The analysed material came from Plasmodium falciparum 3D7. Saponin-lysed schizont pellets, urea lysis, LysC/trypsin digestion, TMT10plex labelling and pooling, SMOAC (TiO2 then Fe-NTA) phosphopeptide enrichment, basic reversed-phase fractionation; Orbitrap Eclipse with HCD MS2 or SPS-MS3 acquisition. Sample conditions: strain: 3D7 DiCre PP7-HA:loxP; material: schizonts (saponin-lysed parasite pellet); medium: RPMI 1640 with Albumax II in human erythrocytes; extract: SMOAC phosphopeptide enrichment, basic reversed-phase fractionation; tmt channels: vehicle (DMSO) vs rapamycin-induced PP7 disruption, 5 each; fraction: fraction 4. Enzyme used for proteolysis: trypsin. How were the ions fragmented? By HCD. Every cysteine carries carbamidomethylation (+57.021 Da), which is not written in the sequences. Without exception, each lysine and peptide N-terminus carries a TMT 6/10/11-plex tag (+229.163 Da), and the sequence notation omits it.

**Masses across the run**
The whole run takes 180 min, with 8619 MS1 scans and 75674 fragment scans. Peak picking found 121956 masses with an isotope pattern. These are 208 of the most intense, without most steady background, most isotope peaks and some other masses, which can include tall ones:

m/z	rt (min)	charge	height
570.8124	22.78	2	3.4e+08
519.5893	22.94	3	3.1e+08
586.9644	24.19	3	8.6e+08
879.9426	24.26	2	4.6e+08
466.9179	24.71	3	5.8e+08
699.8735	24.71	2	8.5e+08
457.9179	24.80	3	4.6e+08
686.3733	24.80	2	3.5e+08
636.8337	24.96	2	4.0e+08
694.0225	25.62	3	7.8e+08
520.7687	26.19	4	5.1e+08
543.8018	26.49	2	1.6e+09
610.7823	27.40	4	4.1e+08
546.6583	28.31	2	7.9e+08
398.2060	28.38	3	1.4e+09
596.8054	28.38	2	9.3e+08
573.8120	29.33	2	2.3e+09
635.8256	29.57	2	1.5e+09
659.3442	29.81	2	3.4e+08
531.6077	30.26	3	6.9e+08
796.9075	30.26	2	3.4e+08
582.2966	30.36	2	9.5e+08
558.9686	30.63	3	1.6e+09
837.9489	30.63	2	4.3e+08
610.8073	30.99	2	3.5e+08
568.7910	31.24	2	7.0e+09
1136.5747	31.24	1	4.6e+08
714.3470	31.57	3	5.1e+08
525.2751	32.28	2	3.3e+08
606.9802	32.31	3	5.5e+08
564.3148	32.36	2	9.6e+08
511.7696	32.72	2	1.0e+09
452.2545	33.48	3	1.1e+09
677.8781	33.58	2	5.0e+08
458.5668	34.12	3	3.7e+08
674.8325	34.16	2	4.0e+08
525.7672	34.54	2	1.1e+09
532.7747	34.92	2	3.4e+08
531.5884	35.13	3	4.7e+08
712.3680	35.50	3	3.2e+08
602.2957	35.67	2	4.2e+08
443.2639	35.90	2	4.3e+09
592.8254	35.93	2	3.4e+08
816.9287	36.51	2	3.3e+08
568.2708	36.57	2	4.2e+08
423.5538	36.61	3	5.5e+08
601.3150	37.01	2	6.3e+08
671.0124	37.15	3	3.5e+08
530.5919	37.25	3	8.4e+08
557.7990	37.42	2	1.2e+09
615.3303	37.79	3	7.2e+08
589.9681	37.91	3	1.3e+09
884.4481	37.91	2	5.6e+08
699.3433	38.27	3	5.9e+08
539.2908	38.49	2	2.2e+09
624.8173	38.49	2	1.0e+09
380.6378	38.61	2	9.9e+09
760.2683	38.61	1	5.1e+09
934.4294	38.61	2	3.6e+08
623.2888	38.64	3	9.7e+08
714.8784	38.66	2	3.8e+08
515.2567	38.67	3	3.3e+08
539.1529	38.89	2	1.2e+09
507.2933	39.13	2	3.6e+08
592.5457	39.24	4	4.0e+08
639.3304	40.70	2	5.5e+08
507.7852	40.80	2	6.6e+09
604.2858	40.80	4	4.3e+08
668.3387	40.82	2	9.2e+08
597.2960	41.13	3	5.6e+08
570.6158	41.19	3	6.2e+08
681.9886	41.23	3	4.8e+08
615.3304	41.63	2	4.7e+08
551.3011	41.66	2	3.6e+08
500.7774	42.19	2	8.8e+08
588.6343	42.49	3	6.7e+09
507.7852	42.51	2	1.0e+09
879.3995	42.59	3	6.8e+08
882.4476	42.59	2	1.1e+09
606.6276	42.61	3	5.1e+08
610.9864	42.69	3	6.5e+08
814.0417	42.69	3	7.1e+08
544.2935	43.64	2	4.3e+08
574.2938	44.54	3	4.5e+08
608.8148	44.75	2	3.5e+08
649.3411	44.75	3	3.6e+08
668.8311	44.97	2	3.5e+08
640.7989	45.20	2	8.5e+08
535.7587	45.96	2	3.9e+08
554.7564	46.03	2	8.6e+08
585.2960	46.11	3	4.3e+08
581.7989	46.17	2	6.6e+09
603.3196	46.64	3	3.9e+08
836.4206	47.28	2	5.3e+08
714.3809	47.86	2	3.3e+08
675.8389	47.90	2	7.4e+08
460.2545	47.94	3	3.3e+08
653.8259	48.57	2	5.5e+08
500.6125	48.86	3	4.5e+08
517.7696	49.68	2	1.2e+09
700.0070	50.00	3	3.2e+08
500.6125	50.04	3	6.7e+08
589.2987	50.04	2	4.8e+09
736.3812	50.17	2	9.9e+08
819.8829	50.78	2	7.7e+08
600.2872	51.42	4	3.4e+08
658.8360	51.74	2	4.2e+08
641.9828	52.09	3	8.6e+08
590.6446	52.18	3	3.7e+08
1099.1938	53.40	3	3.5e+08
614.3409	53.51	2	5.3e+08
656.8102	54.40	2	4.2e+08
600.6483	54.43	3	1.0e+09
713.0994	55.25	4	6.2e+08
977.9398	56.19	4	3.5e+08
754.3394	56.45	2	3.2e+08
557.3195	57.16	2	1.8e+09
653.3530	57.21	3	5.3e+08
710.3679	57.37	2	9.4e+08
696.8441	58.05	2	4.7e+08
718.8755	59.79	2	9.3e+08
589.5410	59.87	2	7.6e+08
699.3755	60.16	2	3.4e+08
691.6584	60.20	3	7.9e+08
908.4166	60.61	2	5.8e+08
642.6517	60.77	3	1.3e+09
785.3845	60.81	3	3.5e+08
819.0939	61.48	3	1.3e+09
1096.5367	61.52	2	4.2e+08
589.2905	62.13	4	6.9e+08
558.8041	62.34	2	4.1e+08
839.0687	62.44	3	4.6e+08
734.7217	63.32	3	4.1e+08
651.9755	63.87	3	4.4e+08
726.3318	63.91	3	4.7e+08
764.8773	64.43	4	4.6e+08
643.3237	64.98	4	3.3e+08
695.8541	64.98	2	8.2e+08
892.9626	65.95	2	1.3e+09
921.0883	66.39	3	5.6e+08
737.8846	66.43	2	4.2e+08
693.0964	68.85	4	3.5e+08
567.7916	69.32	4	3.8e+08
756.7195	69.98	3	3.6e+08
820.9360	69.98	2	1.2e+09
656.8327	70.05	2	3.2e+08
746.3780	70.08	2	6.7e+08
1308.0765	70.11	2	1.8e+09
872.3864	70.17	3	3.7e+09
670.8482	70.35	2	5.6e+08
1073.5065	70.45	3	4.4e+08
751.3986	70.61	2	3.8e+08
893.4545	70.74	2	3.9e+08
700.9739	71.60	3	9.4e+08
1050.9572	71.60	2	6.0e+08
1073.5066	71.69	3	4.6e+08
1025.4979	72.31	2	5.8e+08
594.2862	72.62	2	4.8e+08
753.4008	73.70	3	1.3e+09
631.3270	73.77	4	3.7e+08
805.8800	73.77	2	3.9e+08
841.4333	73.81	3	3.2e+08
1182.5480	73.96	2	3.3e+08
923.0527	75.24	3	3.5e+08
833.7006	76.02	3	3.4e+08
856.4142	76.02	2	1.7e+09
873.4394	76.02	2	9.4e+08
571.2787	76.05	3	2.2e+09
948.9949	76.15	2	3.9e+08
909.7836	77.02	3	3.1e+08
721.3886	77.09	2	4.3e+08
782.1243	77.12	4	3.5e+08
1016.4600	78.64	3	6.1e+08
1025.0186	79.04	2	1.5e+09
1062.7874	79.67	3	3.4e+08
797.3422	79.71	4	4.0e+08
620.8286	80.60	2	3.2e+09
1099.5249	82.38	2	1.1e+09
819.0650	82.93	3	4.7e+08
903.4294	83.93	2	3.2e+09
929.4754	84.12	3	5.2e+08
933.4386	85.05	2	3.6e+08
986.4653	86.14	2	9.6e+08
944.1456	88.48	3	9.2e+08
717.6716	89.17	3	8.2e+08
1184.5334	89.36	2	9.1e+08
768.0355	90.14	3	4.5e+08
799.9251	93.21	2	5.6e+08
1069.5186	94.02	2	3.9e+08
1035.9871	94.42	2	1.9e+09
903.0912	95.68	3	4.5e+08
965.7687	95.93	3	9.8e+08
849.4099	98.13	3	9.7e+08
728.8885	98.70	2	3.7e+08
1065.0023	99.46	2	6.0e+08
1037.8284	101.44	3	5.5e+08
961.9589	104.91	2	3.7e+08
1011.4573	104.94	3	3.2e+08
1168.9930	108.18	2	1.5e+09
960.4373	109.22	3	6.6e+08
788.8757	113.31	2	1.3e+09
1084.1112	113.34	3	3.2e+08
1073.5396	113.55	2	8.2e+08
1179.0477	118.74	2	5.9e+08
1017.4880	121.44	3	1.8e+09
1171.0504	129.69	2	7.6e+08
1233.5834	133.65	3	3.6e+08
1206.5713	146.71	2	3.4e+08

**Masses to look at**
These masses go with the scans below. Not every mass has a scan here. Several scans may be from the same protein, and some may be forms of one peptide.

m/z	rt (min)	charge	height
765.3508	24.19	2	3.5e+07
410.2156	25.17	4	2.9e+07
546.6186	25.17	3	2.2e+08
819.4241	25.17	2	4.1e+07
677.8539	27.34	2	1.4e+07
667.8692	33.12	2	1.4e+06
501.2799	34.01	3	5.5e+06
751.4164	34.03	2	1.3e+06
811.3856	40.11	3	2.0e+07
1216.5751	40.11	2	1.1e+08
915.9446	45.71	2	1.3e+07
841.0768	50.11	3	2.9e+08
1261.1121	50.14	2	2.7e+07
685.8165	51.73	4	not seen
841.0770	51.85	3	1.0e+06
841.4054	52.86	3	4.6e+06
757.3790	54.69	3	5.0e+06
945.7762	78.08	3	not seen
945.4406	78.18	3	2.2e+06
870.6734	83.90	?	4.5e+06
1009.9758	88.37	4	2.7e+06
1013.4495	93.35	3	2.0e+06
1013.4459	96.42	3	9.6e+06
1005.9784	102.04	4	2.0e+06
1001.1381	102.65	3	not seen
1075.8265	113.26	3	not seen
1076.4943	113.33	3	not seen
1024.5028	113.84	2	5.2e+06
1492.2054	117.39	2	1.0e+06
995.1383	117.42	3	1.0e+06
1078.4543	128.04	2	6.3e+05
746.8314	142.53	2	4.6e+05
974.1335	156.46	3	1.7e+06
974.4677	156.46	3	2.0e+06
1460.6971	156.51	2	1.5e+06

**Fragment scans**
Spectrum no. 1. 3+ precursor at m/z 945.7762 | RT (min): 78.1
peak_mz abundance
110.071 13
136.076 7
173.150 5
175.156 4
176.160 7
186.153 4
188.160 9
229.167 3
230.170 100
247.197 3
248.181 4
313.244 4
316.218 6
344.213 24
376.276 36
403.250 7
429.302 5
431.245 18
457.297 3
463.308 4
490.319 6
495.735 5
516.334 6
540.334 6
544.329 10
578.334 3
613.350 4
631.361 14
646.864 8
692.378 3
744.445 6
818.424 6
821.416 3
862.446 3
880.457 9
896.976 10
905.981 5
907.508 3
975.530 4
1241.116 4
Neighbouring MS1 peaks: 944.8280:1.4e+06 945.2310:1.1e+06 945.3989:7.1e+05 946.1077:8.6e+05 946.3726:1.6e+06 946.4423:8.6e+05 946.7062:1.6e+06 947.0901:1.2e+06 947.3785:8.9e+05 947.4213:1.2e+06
Assigned peaks: 230.170 intact tag, 376.276 y1, 344.213 b1, 431.245 b2, 631.361 b4, 544.329 b3, 646.864 y7++, 136.076 imm(Y), 403.250 a2, 744.445 b5, 316.218 a1, 516.334 a3, 613.350 b4-H2O, 821.416 y5, 578.334 y3, 907.508 b6, 692.378 y4
Sequences that fit:
  NSISLYS(+79.97)S(+79.97)EGDKNENSDK isolated at M+1	90%

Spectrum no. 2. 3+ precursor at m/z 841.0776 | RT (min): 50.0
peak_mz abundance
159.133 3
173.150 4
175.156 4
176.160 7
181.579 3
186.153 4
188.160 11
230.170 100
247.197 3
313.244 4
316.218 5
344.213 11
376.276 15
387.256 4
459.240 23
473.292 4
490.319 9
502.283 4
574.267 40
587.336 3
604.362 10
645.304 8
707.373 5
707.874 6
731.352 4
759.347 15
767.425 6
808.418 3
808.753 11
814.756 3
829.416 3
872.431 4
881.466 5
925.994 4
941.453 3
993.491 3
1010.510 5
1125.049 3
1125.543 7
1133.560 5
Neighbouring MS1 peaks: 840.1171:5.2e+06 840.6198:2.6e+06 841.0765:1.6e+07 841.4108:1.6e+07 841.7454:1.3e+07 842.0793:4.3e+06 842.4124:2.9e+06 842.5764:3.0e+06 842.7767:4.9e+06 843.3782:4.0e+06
Assigned peaks: 230.170 intact tag, 574.267 b3, 459.240 b2, 759.347 b5, 376.276 y1, 344.213 b1, 604.362 y3, 490.319 y2, 645.304 b4, 1125.543 y7, 707.874 b9-H3PO4++ iso1, 767.425 y4, 1010.510 y6, 316.218 a1, 707.373 b9-H3PO4++, 881.466 y5, 731.352 a5, 473.292 y2-NH3, 872.431 b6, 941.453 b7-H3PO4, 808.418 p-H3PO4+++, 993.491 y6-NH3, 587.336 y3-NH3
Sequences that fit:
  NDDANLS(+79.97)KDENYNNK	99%

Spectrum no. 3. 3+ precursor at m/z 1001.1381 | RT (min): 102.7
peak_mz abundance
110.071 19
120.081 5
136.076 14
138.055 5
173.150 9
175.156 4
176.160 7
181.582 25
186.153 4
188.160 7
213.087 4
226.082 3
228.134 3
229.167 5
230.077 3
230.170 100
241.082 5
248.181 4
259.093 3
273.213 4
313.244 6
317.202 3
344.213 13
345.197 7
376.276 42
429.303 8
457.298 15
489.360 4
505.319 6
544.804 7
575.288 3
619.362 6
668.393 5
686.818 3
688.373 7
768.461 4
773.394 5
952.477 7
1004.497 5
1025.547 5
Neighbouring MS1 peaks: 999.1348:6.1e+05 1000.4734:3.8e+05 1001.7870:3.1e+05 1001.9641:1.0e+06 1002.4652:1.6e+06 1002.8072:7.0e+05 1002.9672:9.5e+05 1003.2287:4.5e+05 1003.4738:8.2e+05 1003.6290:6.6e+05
Assigned peaks: 230.170 intact tag, 376.276 y1, 457.298 b2, 344.213 b1, 429.303 a2, 619.362 y3, 505.319 y2, 1025.547 b7, 668.393 b4
Sequences that fit:
  NIPNVEEINS(+79.97)M(+15.99)DDVEENINEK isolated at M+2	85%

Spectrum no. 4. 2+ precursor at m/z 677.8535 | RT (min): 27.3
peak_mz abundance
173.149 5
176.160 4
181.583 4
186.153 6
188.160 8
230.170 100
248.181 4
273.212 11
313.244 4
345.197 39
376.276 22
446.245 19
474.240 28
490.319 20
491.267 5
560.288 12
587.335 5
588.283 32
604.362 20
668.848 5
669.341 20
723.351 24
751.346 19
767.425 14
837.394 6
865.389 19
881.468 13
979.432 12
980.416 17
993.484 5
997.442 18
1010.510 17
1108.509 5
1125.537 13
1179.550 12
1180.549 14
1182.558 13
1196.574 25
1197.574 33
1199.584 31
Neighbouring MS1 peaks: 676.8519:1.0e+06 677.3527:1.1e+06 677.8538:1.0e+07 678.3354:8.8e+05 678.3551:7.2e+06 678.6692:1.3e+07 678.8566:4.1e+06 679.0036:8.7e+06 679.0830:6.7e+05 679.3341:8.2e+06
Compared with scan 2, the neutral mass is about 1166.52 Da lighter. Recurring here: that scan's y1, y2, y3, y4, y5 and y6.
Assigned peaks: 230.170 intact tag, 345.197 b1, 588.283 b3, 474.240 b2, 723.351 a4, 376.276 y1, 604.362 y3, 669.341 p-NH3++, 490.319 y2, 751.346 b4, 865.389 b5, 446.245 a2, 1010.510 y6, 767.425 y4, 881.468 y5, 560.288 a3, 979.432 b6, 837.394 a5, 668.848 p-H2O++, 587.335 y3-NH3, 993.484 y6-NH3
Sequences that fit:
  DENYNNK	99%

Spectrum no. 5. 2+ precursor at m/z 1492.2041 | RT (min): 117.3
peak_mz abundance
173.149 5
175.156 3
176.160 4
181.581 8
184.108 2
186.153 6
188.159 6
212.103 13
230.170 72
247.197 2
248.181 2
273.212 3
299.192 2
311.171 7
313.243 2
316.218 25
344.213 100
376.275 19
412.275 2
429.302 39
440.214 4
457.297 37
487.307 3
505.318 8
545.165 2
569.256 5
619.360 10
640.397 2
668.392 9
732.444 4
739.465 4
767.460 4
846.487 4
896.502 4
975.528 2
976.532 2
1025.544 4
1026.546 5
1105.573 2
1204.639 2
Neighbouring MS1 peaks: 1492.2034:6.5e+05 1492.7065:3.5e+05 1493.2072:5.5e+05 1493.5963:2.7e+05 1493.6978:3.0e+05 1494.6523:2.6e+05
Assigned peaks: 344.213 b1, 230.170 intact tag, 429.302 a2, 457.297 b2, 316.218 a1, 376.275 y1, 212.103 int PN, 619.360 y3, 668.392 b4, 505.318 y2, 311.171 int PNV, 569.256 int PNVEE, 1026.546 b7 iso1, 896.502 b6, 1025.544 b7, 440.214 int PNVE, 739.465 a5, 846.487 y5, 732.444 y4, 767.460 b5, 487.307 y2-H2O, 640.397 a4, 184.108 int PN-CO, 975.528 y6
Sequences that fit:
  NIPNVEEINS(+79.97)MDDVEENINEK	99%

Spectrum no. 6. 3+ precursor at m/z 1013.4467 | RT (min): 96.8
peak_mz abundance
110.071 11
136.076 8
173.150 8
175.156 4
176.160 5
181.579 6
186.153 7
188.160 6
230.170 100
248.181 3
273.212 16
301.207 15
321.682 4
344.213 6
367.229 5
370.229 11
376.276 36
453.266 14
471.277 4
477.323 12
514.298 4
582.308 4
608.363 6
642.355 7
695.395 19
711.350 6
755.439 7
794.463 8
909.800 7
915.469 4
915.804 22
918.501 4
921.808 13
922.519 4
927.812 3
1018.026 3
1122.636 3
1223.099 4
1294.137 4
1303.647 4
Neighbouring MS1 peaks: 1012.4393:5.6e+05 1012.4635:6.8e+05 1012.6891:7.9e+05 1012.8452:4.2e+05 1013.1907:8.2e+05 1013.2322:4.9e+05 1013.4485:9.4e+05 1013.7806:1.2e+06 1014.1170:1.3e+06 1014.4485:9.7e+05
Assigned peaks: 230.170 intact tag, 376.276 y1, 110.071 imm(H), 136.076 imm(Y), 755.439 b4, 642.355 b3, 367.229 b1, 514.298 b2, 321.682 b3++, 918.501 b5
Sequences that fit:
  HFQLYQCATLS(+79.97)EEDEEEEDK	55%
  HFQLYQCAT(+79.97)LSEEDEEEEDK	30%

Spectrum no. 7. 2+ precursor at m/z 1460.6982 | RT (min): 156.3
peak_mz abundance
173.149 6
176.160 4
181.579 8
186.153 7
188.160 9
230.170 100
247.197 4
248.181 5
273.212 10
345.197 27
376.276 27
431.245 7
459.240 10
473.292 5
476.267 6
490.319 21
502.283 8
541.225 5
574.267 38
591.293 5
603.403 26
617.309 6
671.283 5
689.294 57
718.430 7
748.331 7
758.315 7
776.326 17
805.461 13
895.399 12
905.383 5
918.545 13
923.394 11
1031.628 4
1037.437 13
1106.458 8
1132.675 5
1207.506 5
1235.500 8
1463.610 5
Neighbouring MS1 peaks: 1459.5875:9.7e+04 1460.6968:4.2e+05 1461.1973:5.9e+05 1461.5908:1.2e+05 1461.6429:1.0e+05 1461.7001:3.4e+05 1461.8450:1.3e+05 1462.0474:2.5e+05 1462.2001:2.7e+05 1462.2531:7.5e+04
Assigned peaks: 230.170 intact tag, 689.294 b4, 574.267 b3, 345.197 b1, 376.276 y1, 603.403 y3, 490.319 y2, 776.326 b5, 1037.437 b7, 918.545 y6, 805.461 y5, 895.399 a6, 923.394 b6, 459.240 b2, 1106.458 b8-H3PO4, 1235.500 b9-H3PO4, 718.430 y4, 748.331 a5, 758.315 b5-H2O, 431.245 a2, 1463.610 b11-H3PO4, 671.283 b4-H2O, 1132.675 y8, 473.292 y2-NH3, 905.383 b6-H2O, 1031.628 y7
Sequences that fit:
  DNDDSFNS(+79.97)ELDNITILSDLNK	99%

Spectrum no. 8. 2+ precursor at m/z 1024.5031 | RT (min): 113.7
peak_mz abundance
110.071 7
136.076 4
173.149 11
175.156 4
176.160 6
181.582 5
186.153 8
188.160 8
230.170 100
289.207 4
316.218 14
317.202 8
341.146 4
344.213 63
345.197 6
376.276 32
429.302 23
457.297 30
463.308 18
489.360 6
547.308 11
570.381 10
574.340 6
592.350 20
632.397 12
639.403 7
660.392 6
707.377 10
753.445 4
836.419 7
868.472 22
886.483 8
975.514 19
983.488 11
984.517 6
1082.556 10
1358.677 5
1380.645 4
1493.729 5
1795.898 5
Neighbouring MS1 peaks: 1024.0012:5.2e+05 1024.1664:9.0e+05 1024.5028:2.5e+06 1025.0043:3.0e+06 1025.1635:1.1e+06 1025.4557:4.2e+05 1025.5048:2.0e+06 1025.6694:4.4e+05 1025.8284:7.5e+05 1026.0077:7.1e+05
Assigned peaks: 230.170 intact tag, 344.213 b1, 376.276 y1, 457.297 b2, 429.302 a2, 868.472 b6-H3PO4, 592.350 y3, 975.514 p-H3PO4++, 463.308 y2, 316.218 a1, 983.488 y6, 707.377 y4, 570.381 b3, 1082.556 y7, 639.403 b4-H3PO4, 836.419 y5, 574.340 y3-H2O, 1493.729 y11-H3PO4, 1358.677 b10-H3PO4, 753.445 b5-H3PO4, 1380.645 y10-H3PO4
Sequences that fit:
  NILS(+79.97)NDVFEDESK	99%

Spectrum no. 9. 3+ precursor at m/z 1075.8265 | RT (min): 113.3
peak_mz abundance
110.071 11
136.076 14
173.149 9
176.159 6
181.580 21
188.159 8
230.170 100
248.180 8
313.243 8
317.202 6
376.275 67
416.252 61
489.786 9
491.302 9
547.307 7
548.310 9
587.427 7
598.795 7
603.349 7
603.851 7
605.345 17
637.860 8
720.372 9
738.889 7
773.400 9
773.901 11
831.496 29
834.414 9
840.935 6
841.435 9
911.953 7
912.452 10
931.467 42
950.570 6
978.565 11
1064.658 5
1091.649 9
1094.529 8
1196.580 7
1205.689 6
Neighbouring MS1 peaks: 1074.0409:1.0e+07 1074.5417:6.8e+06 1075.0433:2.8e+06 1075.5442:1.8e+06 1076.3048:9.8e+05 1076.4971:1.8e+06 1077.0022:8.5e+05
Assigned peaks: 230.170 intact tag, 376.275 y1, 416.252 b3++, 931.467 y6, 831.496 b3, 605.345 y3, 136.076 imm(Y), 978.565 b4, 834.414 y5, 1091.649 b5, 489.786 b4++, 491.302 y2, 720.372 y4, 1094.529 y7, 637.860 b7-H3PO4++, 738.889 b9-H3PO4++, 603.851 b6++ iso1, 587.427 b1, 603.349 b6++, 1205.689 b6, 950.570 a4
Sequences that fit:
  KEDFINS(+79.97)SDS(+79.97)YNIYPNDNDK	45%
  KEDFINS(+79.97)SDSY(+79.97)NIYPNDNDK	35%
  KEDFINSS(+79.97)DS(+79.97)YNIYPNDNDK	5%

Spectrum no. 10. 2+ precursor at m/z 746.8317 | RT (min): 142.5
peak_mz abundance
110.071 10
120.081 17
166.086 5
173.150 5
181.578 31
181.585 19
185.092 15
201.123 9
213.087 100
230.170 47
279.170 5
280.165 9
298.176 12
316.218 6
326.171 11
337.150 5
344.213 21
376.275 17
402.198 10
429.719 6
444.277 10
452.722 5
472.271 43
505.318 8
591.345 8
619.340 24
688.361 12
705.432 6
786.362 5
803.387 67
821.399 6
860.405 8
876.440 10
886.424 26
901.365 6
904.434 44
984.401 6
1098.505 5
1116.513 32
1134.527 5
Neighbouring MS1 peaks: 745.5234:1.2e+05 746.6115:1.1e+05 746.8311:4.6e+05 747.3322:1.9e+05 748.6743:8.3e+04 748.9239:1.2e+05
Assigned peaks: 213.087 int PD, 803.387 b5-H3PO4, 230.170 intact tag, 904.434 b6-H3PO4, 472.271 b2, 1116.513 b8-H3PO4, 619.340 b3, 344.213 b1, 120.081 imm(F), 185.092 int PD-CO, 688.361 b4-H3PO4, 326.171 int PDI, 444.277 a2, 591.345 a3, 984.401 b6-H2O, 901.365 b5, 316.218 a1, 279.170 y2, 166.086 y1
Sequences that fit:
  NQFS(+79.97)DTPDIF	90%
  NQFSDT(+79.97)PDIF	5%

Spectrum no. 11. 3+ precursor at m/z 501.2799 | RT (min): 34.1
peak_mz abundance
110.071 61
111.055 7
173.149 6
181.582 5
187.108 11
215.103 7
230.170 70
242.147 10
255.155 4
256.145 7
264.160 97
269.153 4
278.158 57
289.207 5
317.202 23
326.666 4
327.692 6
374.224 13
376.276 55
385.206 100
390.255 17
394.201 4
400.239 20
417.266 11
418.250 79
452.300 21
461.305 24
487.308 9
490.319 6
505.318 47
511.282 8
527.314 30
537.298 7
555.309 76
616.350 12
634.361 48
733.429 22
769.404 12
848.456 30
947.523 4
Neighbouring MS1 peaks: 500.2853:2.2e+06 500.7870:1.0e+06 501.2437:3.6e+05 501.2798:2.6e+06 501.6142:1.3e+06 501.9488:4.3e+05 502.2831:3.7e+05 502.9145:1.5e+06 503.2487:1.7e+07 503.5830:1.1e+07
Assigned peaks: 385.206 b5++, 418.250 b2, 555.309 b3, 230.170 intact tag, 110.071 imm(H), 278.158 b3++, 376.276 y1, 634.361 y3, 505.318 y2, 848.456 y5, 527.314 a3, 317.202 b1, 733.429 y4, 400.239 b2-H2O, 390.255 a2, 616.350 y3-H2O, 769.404 b5, 187.108 int VD-CO, 487.308 y2-H2O, 537.298 b3-H2O, 215.103 int VD, 327.692 b4++, 289.207 a1, 947.523 y6, 269.153 b3-H2O++
Sequences that fit:
  STHVDVEEK	99%

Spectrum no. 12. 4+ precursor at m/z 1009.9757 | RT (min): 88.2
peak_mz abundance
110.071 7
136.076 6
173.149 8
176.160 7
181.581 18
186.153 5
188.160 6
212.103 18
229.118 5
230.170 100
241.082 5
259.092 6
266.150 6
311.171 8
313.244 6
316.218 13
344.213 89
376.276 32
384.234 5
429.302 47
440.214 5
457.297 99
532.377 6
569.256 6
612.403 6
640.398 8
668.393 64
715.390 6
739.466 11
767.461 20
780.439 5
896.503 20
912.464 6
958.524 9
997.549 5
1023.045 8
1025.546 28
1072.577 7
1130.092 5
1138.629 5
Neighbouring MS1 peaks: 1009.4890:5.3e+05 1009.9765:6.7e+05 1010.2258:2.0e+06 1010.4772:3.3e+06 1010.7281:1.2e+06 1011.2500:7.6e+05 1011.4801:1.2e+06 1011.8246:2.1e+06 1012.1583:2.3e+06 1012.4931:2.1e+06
Relative to scan 5, the neutral mass is about 1053.48 Da heavier. The peaks in common include scan 5's b1, b2, b4, b5, b6, b7 and y1.
Assigned peaks: 230.170 intact tag, 457.297 b2, 344.213 b1, 668.393 b4, 429.302 a2, 376.276 y1, 1025.546 b7, 896.503 b6, 767.461 b5, 212.103 int PN, 316.218 a1, 739.466 a5, 958.524 y6-H3PO4, 640.398 a4, 311.171 int PNV, 259.092 int EE, 569.256 int PNVEE, 532.377 y2, 715.390 int NEKN, 1138.629 b8, 997.549 a7, 229.118 int VE, 440.214 int PNVE, 241.082 int EE-H2O
Sequences that fit:
  NIPNVEEINS(+79.97)M(+15.99)DDVEENINEKNS(+79.97)NERK	90%

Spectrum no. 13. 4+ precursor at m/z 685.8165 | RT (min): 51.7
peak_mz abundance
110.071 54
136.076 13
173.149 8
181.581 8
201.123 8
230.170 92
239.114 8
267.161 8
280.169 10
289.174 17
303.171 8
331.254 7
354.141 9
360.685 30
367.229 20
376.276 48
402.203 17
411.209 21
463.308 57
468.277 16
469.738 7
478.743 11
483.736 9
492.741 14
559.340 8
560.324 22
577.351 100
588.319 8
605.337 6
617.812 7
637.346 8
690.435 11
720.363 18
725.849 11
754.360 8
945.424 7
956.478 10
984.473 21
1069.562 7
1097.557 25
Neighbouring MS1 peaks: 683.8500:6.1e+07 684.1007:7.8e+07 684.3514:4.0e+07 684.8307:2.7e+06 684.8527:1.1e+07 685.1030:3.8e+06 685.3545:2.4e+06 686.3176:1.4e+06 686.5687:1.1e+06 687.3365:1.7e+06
Assigned peaks: 577.351 y3, 230.170 intact tag, 463.308 y2, 110.071 imm(H), 376.276 y1, 360.685 b4++, 1097.557 b7, 560.324 y3-NH3, 984.473 b6, 411.209 b5++, 367.229 b1, 720.363 b4, 402.203 b5-H2O++, 468.277 b2, 492.741 b6++, 136.076 imm(Y), 690.435 y4, 725.849 b10++, 956.478 a6, 483.736 b6-H2O++, 354.141 int THD, 559.340 y3-H2O, 754.360 b11++, 239.114 int TH, 303.171 b3++, 1069.562 a7, 617.812 b8++, 605.337 b3
Sequences that fit:
  HTHDTYIHTDGM(+15.99)S(+79.97)NDINSK	98%

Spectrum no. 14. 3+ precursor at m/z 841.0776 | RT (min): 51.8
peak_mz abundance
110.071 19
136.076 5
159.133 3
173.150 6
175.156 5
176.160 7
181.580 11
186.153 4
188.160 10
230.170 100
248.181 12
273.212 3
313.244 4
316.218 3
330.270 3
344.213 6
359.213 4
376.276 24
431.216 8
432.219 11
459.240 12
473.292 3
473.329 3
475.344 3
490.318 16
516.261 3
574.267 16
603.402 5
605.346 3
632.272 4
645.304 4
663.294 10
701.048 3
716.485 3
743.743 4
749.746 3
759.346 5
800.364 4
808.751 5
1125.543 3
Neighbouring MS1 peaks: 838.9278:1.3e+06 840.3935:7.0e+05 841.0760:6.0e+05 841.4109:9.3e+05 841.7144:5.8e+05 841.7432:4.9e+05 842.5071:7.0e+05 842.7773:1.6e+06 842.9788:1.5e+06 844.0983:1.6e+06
Same precursor as scan 2, but 2 min later. Recurring here: scan 2's b1, b2, b3, b4, b5, y1, y2 and y7.
Assigned peaks: 230.170 intact tag, 376.276 y1, 490.318 y2, 574.267 b3, 459.240 b2, 344.213 b1, 136.076 imm(Y), 759.346 b5, 645.304 b4, 473.292 y2-NH3, 316.218 a1, 1125.543 y7
Sequences that fit:
  NDDANLS(+79.97)KDENYNNK	85%
  NDDANLSKDENY(+79.97)NNK	15%

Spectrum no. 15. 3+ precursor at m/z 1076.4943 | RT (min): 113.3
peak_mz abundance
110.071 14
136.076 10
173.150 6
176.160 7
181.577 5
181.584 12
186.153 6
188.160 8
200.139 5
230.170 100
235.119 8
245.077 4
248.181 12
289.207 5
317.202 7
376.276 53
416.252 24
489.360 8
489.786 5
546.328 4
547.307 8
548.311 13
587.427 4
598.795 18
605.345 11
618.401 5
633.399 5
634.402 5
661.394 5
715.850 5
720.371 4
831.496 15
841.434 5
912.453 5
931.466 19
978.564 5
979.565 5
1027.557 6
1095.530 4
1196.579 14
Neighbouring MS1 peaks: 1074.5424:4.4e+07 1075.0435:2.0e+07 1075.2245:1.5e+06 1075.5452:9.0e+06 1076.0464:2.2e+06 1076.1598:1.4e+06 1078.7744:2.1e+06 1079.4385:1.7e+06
Assigned peaks: 230.170 intact tag, 376.276 y1, 416.252 b3++, 931.466 y6, 831.496 b3, 605.345 y3, 136.076 imm(Y), 489.786 b4++, 979.565 b4 iso1, 978.564 b4, 720.371 y4, 587.427 b1, 546.328 b5++
Sequences that fit:
  KEDFINS(+79.97)S(+79.97)DSYNIYPNDNDK isolated at M+2	15%
  KEDFINS(+79.97)SDS(+79.97)YNIYPNDNDK isolated at M+2	10%
  KEDFINSS(+79.97)DS(+79.97)YNIYPNDNDK isolated at M+2	10%
  KEDFINSS(+79.97)DSY(+79.97)NIYPNDNDK isolated at M+2	10%

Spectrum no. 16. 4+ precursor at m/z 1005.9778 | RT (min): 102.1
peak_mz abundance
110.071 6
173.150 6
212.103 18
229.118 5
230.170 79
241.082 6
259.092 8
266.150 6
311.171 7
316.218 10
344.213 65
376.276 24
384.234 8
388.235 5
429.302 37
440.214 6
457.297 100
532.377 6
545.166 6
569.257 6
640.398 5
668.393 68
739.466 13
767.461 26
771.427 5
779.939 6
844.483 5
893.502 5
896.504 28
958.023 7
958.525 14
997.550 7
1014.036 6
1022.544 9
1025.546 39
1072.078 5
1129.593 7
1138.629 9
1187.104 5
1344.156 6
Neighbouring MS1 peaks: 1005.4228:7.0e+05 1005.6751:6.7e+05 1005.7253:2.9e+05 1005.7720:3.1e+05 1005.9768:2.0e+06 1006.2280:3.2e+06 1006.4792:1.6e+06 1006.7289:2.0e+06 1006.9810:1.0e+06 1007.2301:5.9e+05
Compared with scan 12, this peptide measures about 15.99 Da lighter. Recurring here: scan 12's b2, b4, b5, b6, b7, b8, y1 and y2.
Assigned peaks: 457.297 b2, 230.170 intact tag, 668.393 b4, 344.213 b1, 1025.546 b7, 429.302 a2, 896.504 b6, 767.461 b5, 376.276 y1, 212.103 int PN, 958.525 y6-H3PO4, 739.466 a5, 316.218 a1, 1138.629 b8, 1022.544 y13-H3PO4++, 259.092 int EE, 1129.593 y15-H3PO4++, 311.171 int PNV, 958.023 y12-H3PO4++, 997.550 a7, 440.214 int PNVE, 569.257 int PNVEE, 532.377 y2, 779.939 y9-H3PO4++, 241.082 int EE-H2O, 1072.078 y14-H3PO4++, 640.398 a4, 1187.104 y16-H3PO4++, 893.502 y11-H3PO4++, 844.483 y5-H3PO4, 388.235 y4++, 229.118 int VE
Sequences that fit:
  NIPNVEEINS(+79.97)MDDVEENINEKNS(+79.97)NERK	99%

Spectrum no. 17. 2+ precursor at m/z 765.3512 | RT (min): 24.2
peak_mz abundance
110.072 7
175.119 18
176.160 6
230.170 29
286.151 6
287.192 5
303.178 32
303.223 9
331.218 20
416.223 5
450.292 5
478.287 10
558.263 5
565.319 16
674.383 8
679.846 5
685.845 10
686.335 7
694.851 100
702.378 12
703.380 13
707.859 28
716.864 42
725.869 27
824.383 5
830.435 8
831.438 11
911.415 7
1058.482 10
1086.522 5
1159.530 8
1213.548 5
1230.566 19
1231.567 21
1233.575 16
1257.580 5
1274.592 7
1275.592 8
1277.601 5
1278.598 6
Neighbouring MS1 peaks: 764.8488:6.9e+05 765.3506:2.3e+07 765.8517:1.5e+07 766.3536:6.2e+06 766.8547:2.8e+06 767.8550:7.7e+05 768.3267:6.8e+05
Assigned peaks: 303.178 y2, 230.170 intact tag, 331.218 b1, 175.119 y1, 565.319 b3, 702.378 b4, 478.287 b2, 303.223 a1, 674.383 a4, 830.435 b5, 110.072 imm(H), 286.151 y2-NH3, 450.292 a2
Sequences that fit:
  TFSHQTS(+79.97)EQR	55%
  TFSHQT(+79.97)SEQR	45%

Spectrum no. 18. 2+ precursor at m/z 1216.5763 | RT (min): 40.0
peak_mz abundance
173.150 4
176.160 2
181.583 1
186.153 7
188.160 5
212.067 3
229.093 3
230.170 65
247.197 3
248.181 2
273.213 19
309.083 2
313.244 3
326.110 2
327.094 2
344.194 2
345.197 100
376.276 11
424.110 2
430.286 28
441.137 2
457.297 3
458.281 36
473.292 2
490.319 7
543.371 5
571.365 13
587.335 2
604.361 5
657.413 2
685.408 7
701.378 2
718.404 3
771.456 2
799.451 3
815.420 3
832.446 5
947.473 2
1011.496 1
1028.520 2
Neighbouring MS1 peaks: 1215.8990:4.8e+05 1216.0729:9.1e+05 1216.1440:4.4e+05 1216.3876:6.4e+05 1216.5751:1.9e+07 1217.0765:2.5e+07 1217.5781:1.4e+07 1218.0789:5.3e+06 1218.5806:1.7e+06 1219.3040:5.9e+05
Assigned peaks: 345.197 b1, 230.170 intact tag, 458.281 b2, 430.286 a2, 571.365 b3, 376.276 y1, 685.408 b4, 490.319 y2, 604.361 y3, 543.371 a3, 832.446 y5, 718.404 y4, 799.451 b5, 229.093 int NN, 815.420 y5-NH3, 1028.520 b7, 473.292 y2-NH3, 657.413 a4, 947.473 y6, 701.378 y4-NH3, 587.335 y3-NH3, 771.456 a5, 1011.496 b7-NH3
Sequences that fit:
  DIINNNDNNNDDNNNNK	99%

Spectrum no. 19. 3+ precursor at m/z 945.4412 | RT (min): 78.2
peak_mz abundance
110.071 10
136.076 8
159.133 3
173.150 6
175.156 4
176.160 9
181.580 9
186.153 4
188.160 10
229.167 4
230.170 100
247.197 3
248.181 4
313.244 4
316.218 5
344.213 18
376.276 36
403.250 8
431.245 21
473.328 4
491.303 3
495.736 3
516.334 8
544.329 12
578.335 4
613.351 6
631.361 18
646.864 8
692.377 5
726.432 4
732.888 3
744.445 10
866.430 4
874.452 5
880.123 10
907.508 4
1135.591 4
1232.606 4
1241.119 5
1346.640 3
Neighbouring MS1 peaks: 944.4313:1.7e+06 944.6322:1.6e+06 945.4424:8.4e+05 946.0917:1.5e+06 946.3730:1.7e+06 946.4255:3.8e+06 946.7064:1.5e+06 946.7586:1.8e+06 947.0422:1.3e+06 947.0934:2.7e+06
Assigned peaks: 230.170 intact tag, 376.276 y1, 431.245 b2, 344.213 b1, 631.361 b4, 544.329 b3, 744.445 b5, 646.864 y7++, 403.250 a2, 516.334 a3, 136.076 imm(Y), 613.351 b4-H2O, 316.218 a1, 692.377 y4, 726.432 b5-H2O, 907.508 b6, 578.335 y3, 491.303 y2, 732.888 y9++
Sequences that fit:
  NSISLYS(+79.97)S(+79.97)EGDKNENSDK	95%

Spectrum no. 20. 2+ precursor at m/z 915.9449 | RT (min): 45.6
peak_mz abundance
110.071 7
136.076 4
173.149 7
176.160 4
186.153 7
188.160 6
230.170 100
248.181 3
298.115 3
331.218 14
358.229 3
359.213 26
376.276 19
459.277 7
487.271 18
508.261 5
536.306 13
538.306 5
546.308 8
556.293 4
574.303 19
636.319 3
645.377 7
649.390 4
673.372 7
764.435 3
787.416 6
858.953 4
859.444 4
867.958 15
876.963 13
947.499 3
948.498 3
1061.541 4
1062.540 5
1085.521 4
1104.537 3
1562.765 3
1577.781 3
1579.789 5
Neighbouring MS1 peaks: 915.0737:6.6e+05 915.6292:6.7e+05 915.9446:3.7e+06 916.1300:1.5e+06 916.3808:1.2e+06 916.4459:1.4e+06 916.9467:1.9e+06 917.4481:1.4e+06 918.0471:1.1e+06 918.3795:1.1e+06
Assigned peaks: 230.170 intact tag, 359.213 b1, 376.276 y1, 574.303 b3, 487.271 b2, 331.218 a1, 536.306 y2, 546.308 a3, 645.377 a4, 673.372 b4, 459.277 a2, 787.416 b5, 649.390 y3, 556.293 b3-H2O
Sequences that fit:
  EQSVNS(+79.97)NNICK	99%

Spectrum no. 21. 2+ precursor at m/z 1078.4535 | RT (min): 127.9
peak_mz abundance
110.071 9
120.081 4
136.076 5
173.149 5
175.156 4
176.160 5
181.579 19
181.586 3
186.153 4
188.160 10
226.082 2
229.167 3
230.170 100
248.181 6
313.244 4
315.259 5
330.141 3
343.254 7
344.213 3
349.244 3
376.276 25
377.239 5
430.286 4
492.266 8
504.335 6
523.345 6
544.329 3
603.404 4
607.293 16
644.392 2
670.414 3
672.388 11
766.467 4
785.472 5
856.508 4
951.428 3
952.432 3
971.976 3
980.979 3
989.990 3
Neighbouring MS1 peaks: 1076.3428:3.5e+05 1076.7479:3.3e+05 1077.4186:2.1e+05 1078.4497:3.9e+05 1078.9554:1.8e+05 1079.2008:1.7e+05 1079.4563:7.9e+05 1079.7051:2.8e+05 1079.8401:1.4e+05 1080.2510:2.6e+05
Assigned peaks: 230.170 intact tag, 376.276 y1, 607.293 b3, 492.266 b2, 523.345 y2, 377.239 b1, 120.081 imm(F), 349.244 a1, 670.414 y3, 330.141 int TNN, 952.432 b6 iso1, 951.428 b6
Sequences that fit:
  FDDETNNS(+79.97)S(+79.97)SFFK	35%
  FDDETNNS(+79.97)SS(+79.97)FFK	35%
  FDDETNNSS(+79.97)S(+79.97)FFK	25%

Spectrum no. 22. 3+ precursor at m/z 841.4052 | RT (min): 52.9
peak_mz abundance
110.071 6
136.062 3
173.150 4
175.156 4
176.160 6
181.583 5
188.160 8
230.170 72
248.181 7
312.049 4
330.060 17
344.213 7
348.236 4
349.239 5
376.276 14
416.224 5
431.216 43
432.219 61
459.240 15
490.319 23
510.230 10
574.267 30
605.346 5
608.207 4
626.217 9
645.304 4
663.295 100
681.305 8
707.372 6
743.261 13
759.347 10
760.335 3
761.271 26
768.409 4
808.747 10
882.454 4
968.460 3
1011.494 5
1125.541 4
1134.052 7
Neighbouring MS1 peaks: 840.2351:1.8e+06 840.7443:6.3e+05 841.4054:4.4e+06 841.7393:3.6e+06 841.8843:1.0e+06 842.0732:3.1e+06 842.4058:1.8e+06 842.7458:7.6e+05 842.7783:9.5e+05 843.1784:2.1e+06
Against scan 2, the neutral mass is about 0.98 Da heavier. Shared peaks include scan 2's b1, b2, b3, b4, b5, y1 and y2. Moved by the same mass: scan 2's y3 to 605.346.
Assigned peaks: 230.170 intact tag, 574.267 b3, 490.319 y2, 459.240 b2, 376.276 y1, 759.347 b5, 808.747 p-H3PO4+++, 344.213 b1, 707.372 b9-H2O++, 605.346 y3, 645.304 b4
Sequences that fit:
  NDDANLSKDENY(+79.97)N(+0.98)NK	65%
  NDDANLS(+79.97)KDENYNNK isolated at M+1	5%

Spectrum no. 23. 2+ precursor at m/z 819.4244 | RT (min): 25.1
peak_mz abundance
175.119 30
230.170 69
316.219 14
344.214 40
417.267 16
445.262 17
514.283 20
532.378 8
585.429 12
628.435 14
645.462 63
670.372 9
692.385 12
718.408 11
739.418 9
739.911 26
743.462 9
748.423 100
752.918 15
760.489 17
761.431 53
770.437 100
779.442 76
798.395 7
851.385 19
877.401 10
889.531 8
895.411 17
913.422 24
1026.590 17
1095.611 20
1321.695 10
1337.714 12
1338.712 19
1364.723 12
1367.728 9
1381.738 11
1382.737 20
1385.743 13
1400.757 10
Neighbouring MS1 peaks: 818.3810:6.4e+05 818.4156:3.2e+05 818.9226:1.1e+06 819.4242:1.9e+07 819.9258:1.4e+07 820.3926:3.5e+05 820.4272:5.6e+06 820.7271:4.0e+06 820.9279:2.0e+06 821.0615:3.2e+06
Assigned peaks: 770.437 p-H3PO4++, 230.170 intact tag, 645.462 y3, 344.214 b1, 175.119 y1, 1095.611 y7-H3PO4, 514.283 b3-H3PO4, 445.262 b2, 895.411 b6-H3PO4, 760.489 y4, 1026.590 y6, 417.267 a2, 628.435 y3-NH3, 316.219 a1, 743.462 y4-NH3, 889.531 y5, 532.378 y2
Sequences that fit:
  NTS(+79.97)HEDIKR	99%

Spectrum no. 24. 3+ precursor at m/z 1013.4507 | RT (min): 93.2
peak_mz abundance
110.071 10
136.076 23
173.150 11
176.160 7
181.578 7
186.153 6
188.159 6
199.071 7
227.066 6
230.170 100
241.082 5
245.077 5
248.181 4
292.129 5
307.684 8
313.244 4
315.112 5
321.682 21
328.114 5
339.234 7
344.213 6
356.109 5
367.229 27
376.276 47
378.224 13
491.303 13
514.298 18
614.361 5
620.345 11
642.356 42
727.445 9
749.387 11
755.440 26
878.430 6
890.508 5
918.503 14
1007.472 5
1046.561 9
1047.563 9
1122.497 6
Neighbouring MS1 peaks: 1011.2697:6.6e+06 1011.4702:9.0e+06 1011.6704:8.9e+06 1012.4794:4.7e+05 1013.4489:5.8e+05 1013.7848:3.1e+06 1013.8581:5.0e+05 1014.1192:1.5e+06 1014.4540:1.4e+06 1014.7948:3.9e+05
Assigned peaks: 230.170 intact tag, 376.276 y1, 642.356 b3, 367.229 b1, 755.440 b4, 136.076 imm(Y), 321.682 b3++, 514.298 b2, 918.503 b5, 491.303 y2, 378.224 b4++, 749.387 y4, 620.345 y3, 110.071 imm(H), 1047.563 b6 iso1, 727.445 a4, 1046.561 b6, 339.234 a1, 878.430 y5, 1122.497 y7, 227.066 int ED-H2O, 614.361 a3, 292.129 int YQ, 890.508 a5, 245.077 int ED, 1007.472 y6
Sequences that fit:
  HFQLYQCATLS(+79.97)EEDEEEEDK	60%
  HFQLYQCAT(+79.97)LSEEDEEEEDK	40%

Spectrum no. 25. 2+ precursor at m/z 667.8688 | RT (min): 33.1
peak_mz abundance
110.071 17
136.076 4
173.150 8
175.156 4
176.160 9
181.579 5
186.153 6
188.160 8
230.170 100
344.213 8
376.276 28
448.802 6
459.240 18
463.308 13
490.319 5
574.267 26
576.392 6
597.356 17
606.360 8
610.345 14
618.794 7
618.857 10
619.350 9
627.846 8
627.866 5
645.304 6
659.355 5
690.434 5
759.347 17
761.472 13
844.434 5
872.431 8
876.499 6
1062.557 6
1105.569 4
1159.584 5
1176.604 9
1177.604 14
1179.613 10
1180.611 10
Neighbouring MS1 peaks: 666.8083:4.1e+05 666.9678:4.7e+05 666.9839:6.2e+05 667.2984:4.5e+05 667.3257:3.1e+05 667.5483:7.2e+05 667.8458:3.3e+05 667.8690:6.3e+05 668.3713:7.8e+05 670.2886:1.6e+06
Compared with scan 2, the neutral mass is about 1186.49 Da lighter. Shared peaks include that scan's b1, b2, b3, b4, b5, b6 and y1.
Assigned peaks: 230.170 intact tag, 376.276 y1, 574.267 b3, 459.240 b2, 759.347 b5, 761.472 y5, 463.308 y2, 872.431 b6, 344.213 b1, 876.499 y6, 645.304 b4, 576.392 y3, 690.434 y4, 659.355 p-NH3++, 844.434 a6
Sequences that fit:
  NDDANLSK	99%

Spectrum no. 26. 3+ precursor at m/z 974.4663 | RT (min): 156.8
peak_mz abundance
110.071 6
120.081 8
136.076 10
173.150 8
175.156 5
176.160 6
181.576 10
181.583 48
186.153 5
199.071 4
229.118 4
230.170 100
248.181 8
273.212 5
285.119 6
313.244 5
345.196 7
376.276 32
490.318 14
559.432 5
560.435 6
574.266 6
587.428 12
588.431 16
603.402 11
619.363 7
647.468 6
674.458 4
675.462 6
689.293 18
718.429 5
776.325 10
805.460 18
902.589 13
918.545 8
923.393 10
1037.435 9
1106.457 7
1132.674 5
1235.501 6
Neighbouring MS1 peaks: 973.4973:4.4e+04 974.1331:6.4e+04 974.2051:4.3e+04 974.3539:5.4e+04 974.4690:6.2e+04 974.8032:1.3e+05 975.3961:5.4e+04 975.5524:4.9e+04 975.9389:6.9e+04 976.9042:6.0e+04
Assigned peaks: 230.170 intact tag, 376.276 y1, 805.460 y5, 689.293 b4, 490.318 y2, 603.402 y3, 776.325 b5, 923.393 b6, 1037.435 b7, 120.081 imm(F), 918.545 y6, 345.196 b1, 1106.457 b8-H3PO4, 1235.501 b9-H3PO4, 574.266 b3, 1132.674 y8, 718.429 y4
Sequences that fit:
  DNDDSFNS(+79.97)ELDNITILSDLNK isolated at M+1	95%

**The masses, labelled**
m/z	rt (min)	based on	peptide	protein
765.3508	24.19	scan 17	TFSHQTS(+79.97)EQR (site uncertain)	Oxysterol-binding protein, putative (Q8II47)
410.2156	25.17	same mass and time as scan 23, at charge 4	NTS(+79.97)HEDIKR	SEY1
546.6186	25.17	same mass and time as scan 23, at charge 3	NTS(+79.97)HEDIKR	SEY1
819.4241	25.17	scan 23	NTS(+79.97)HEDIKR	SEY1
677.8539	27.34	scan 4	DENYNNK	SEY1
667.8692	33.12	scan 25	NDDANLSK	SEY1
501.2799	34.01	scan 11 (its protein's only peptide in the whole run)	STHVDVEEK	Karyopherin beta (Q8I3M5) (rests on one peptide)
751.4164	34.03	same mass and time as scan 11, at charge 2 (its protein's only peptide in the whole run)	STHVDVEEK	Karyopherin beta (Q8I3M5) (rests on one peptide)
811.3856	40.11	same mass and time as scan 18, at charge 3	DIINNNDNNNDDNNNNK	Vacuolar protein sorting-associated protein 35 (Q8IIQ6)
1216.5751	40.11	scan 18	DIINNNDNNNDDNNNNK	Vacuolar protein sorting-associated protein 35 (Q8IIQ6)
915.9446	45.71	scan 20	EQSVNS(+79.97)NNICK	Uncharacterized protein (Q8IM44)
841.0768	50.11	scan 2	NDDANLS(+79.97)KDENYNNK	SEY1
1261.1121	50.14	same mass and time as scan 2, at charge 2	NDDANLS(+79.97)KDENYNNK	SEY1
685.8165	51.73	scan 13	HTHDTYIHTDGM(+15.99)S(+79.97)NDINSK	Oxysterol-binding protein, putative (Q8II47)
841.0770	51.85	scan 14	NDDANLS(+79.97)KDENYNNK (site uncertain)	SEY1
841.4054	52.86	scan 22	NDDANLSKDENY(+79.97)N(+0.98)NK (uncertain)	SEY1, if the peptide is right
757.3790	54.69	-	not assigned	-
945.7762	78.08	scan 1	NSISLYS(+79.97)S(+79.97)EGDKNENSDK isolated at M+1	Oxysterol-binding protein, putative (Q8II47)
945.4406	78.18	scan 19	NSISLYS(+79.97)S(+79.97)EGDKNENSDK	Oxysterol-binding protein, putative (Q8II47)
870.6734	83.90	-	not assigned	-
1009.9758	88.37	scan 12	NIPNVEEINS(+79.97)M(+15.99)DDVEENINEKNS(+79.97)NERK	Uncharacterized protein (Q8IM44)
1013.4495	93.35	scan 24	HFQLYQCATLS(+79.97)EEDEEEEDK (site uncertain)	Oxysterol-binding protein, putative (Q8II47)
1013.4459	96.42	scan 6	HFQLYQCATLS(+79.97)EEDEEEEDK (site uncertain)	Oxysterol-binding protein, putative (Q8II47)
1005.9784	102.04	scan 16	NIPNVEEINS(+79.97)MDDVEENINEKNS(+79.97)NERK	Uncharacterized protein (Q8IM44)
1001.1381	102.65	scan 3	NIPNVEEINS(+79.97)M(+15.99)DDVEENINEK isolated at M+2	Uncharacterized protein (Q8IM44)
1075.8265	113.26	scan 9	KEDFINS(+79.97)SDS(+79.97)YNIYPNDNDK (site uncertain)	Vacuolar protein sorting-associated protein 35 (Q8IIQ6)
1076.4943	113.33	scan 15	KEDFINS(+79.97)S(+79.97)DSYNIYPNDNDK isolated at M+2 (only a guess)	Vacuolar protein sorting-associated protein 35 (Q8IIQ6), if the peptide is right
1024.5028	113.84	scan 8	NILS(+79.97)NDVFEDESK	Oxysterol-binding protein, putative (Q8II47)
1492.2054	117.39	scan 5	NIPNVEEINS(+79.97)MDDVEENINEK	Uncharacterized protein (Q8IM44)
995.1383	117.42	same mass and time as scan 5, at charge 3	NIPNVEEINS(+79.97)MDDVEENINEK	Uncharacterized protein (Q8IM44)
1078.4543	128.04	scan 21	FDDETNNS(+79.97)S(+79.97)SFFK (site uncertain)	SEY1
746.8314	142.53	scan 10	NQFS(+79.97)DTPDIF (site uncertain)	Oxysterol-binding protein, putative (Q8II47)
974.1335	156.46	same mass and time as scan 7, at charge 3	DNDDSFNS(+79.97)ELDNITILSDLNK	Uncharacterized protein (Q8IM44)
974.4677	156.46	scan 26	DNDDSFNS(+79.97)ELDNITILSDLNK isolated at M+1	Uncharacterized protein (Q8IM44)
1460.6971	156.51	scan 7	DNDDSFNS(+79.97)ELDNITILSDLNK	Uncharacterized protein (Q8IM44)

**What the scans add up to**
- Scans 1, 6, 8, 10, 13, 17, 19 and 24: 6 peptides of Oxysterol-binding protein, putative (PF3D7_1131800, Q8II47). These scans cover residues 615-634, 665-695, 752-761, 1185-1203 and 1567-1576 of its 1576 residues.
- Scans 2, 4, 14, 21, 23 and 25: 5 peptides of Protein SEY1 homolog (SEY1, Q8ILT5). These scans cover residues 85-97, 434-442 and 643-657 of its 937 residues. Scan 22 may belong here too.
- Scans 3, 5, 7, 12, 16, 20 and 26: 4 peptides of Uncharacterized protein (PF3D7_1405000, Q8IM44). These scans cover residues 177-214 and 276-296 of its 686 residues.
- Scans 9 and 18: 2 peptides of Vacuolar protein sorting-associated protein 35 (PF3D7_1110500, Q8IIQ6). These scans cover residues 396-412 and 760-779 of its 1050 residues. Scan 15 may belong here too.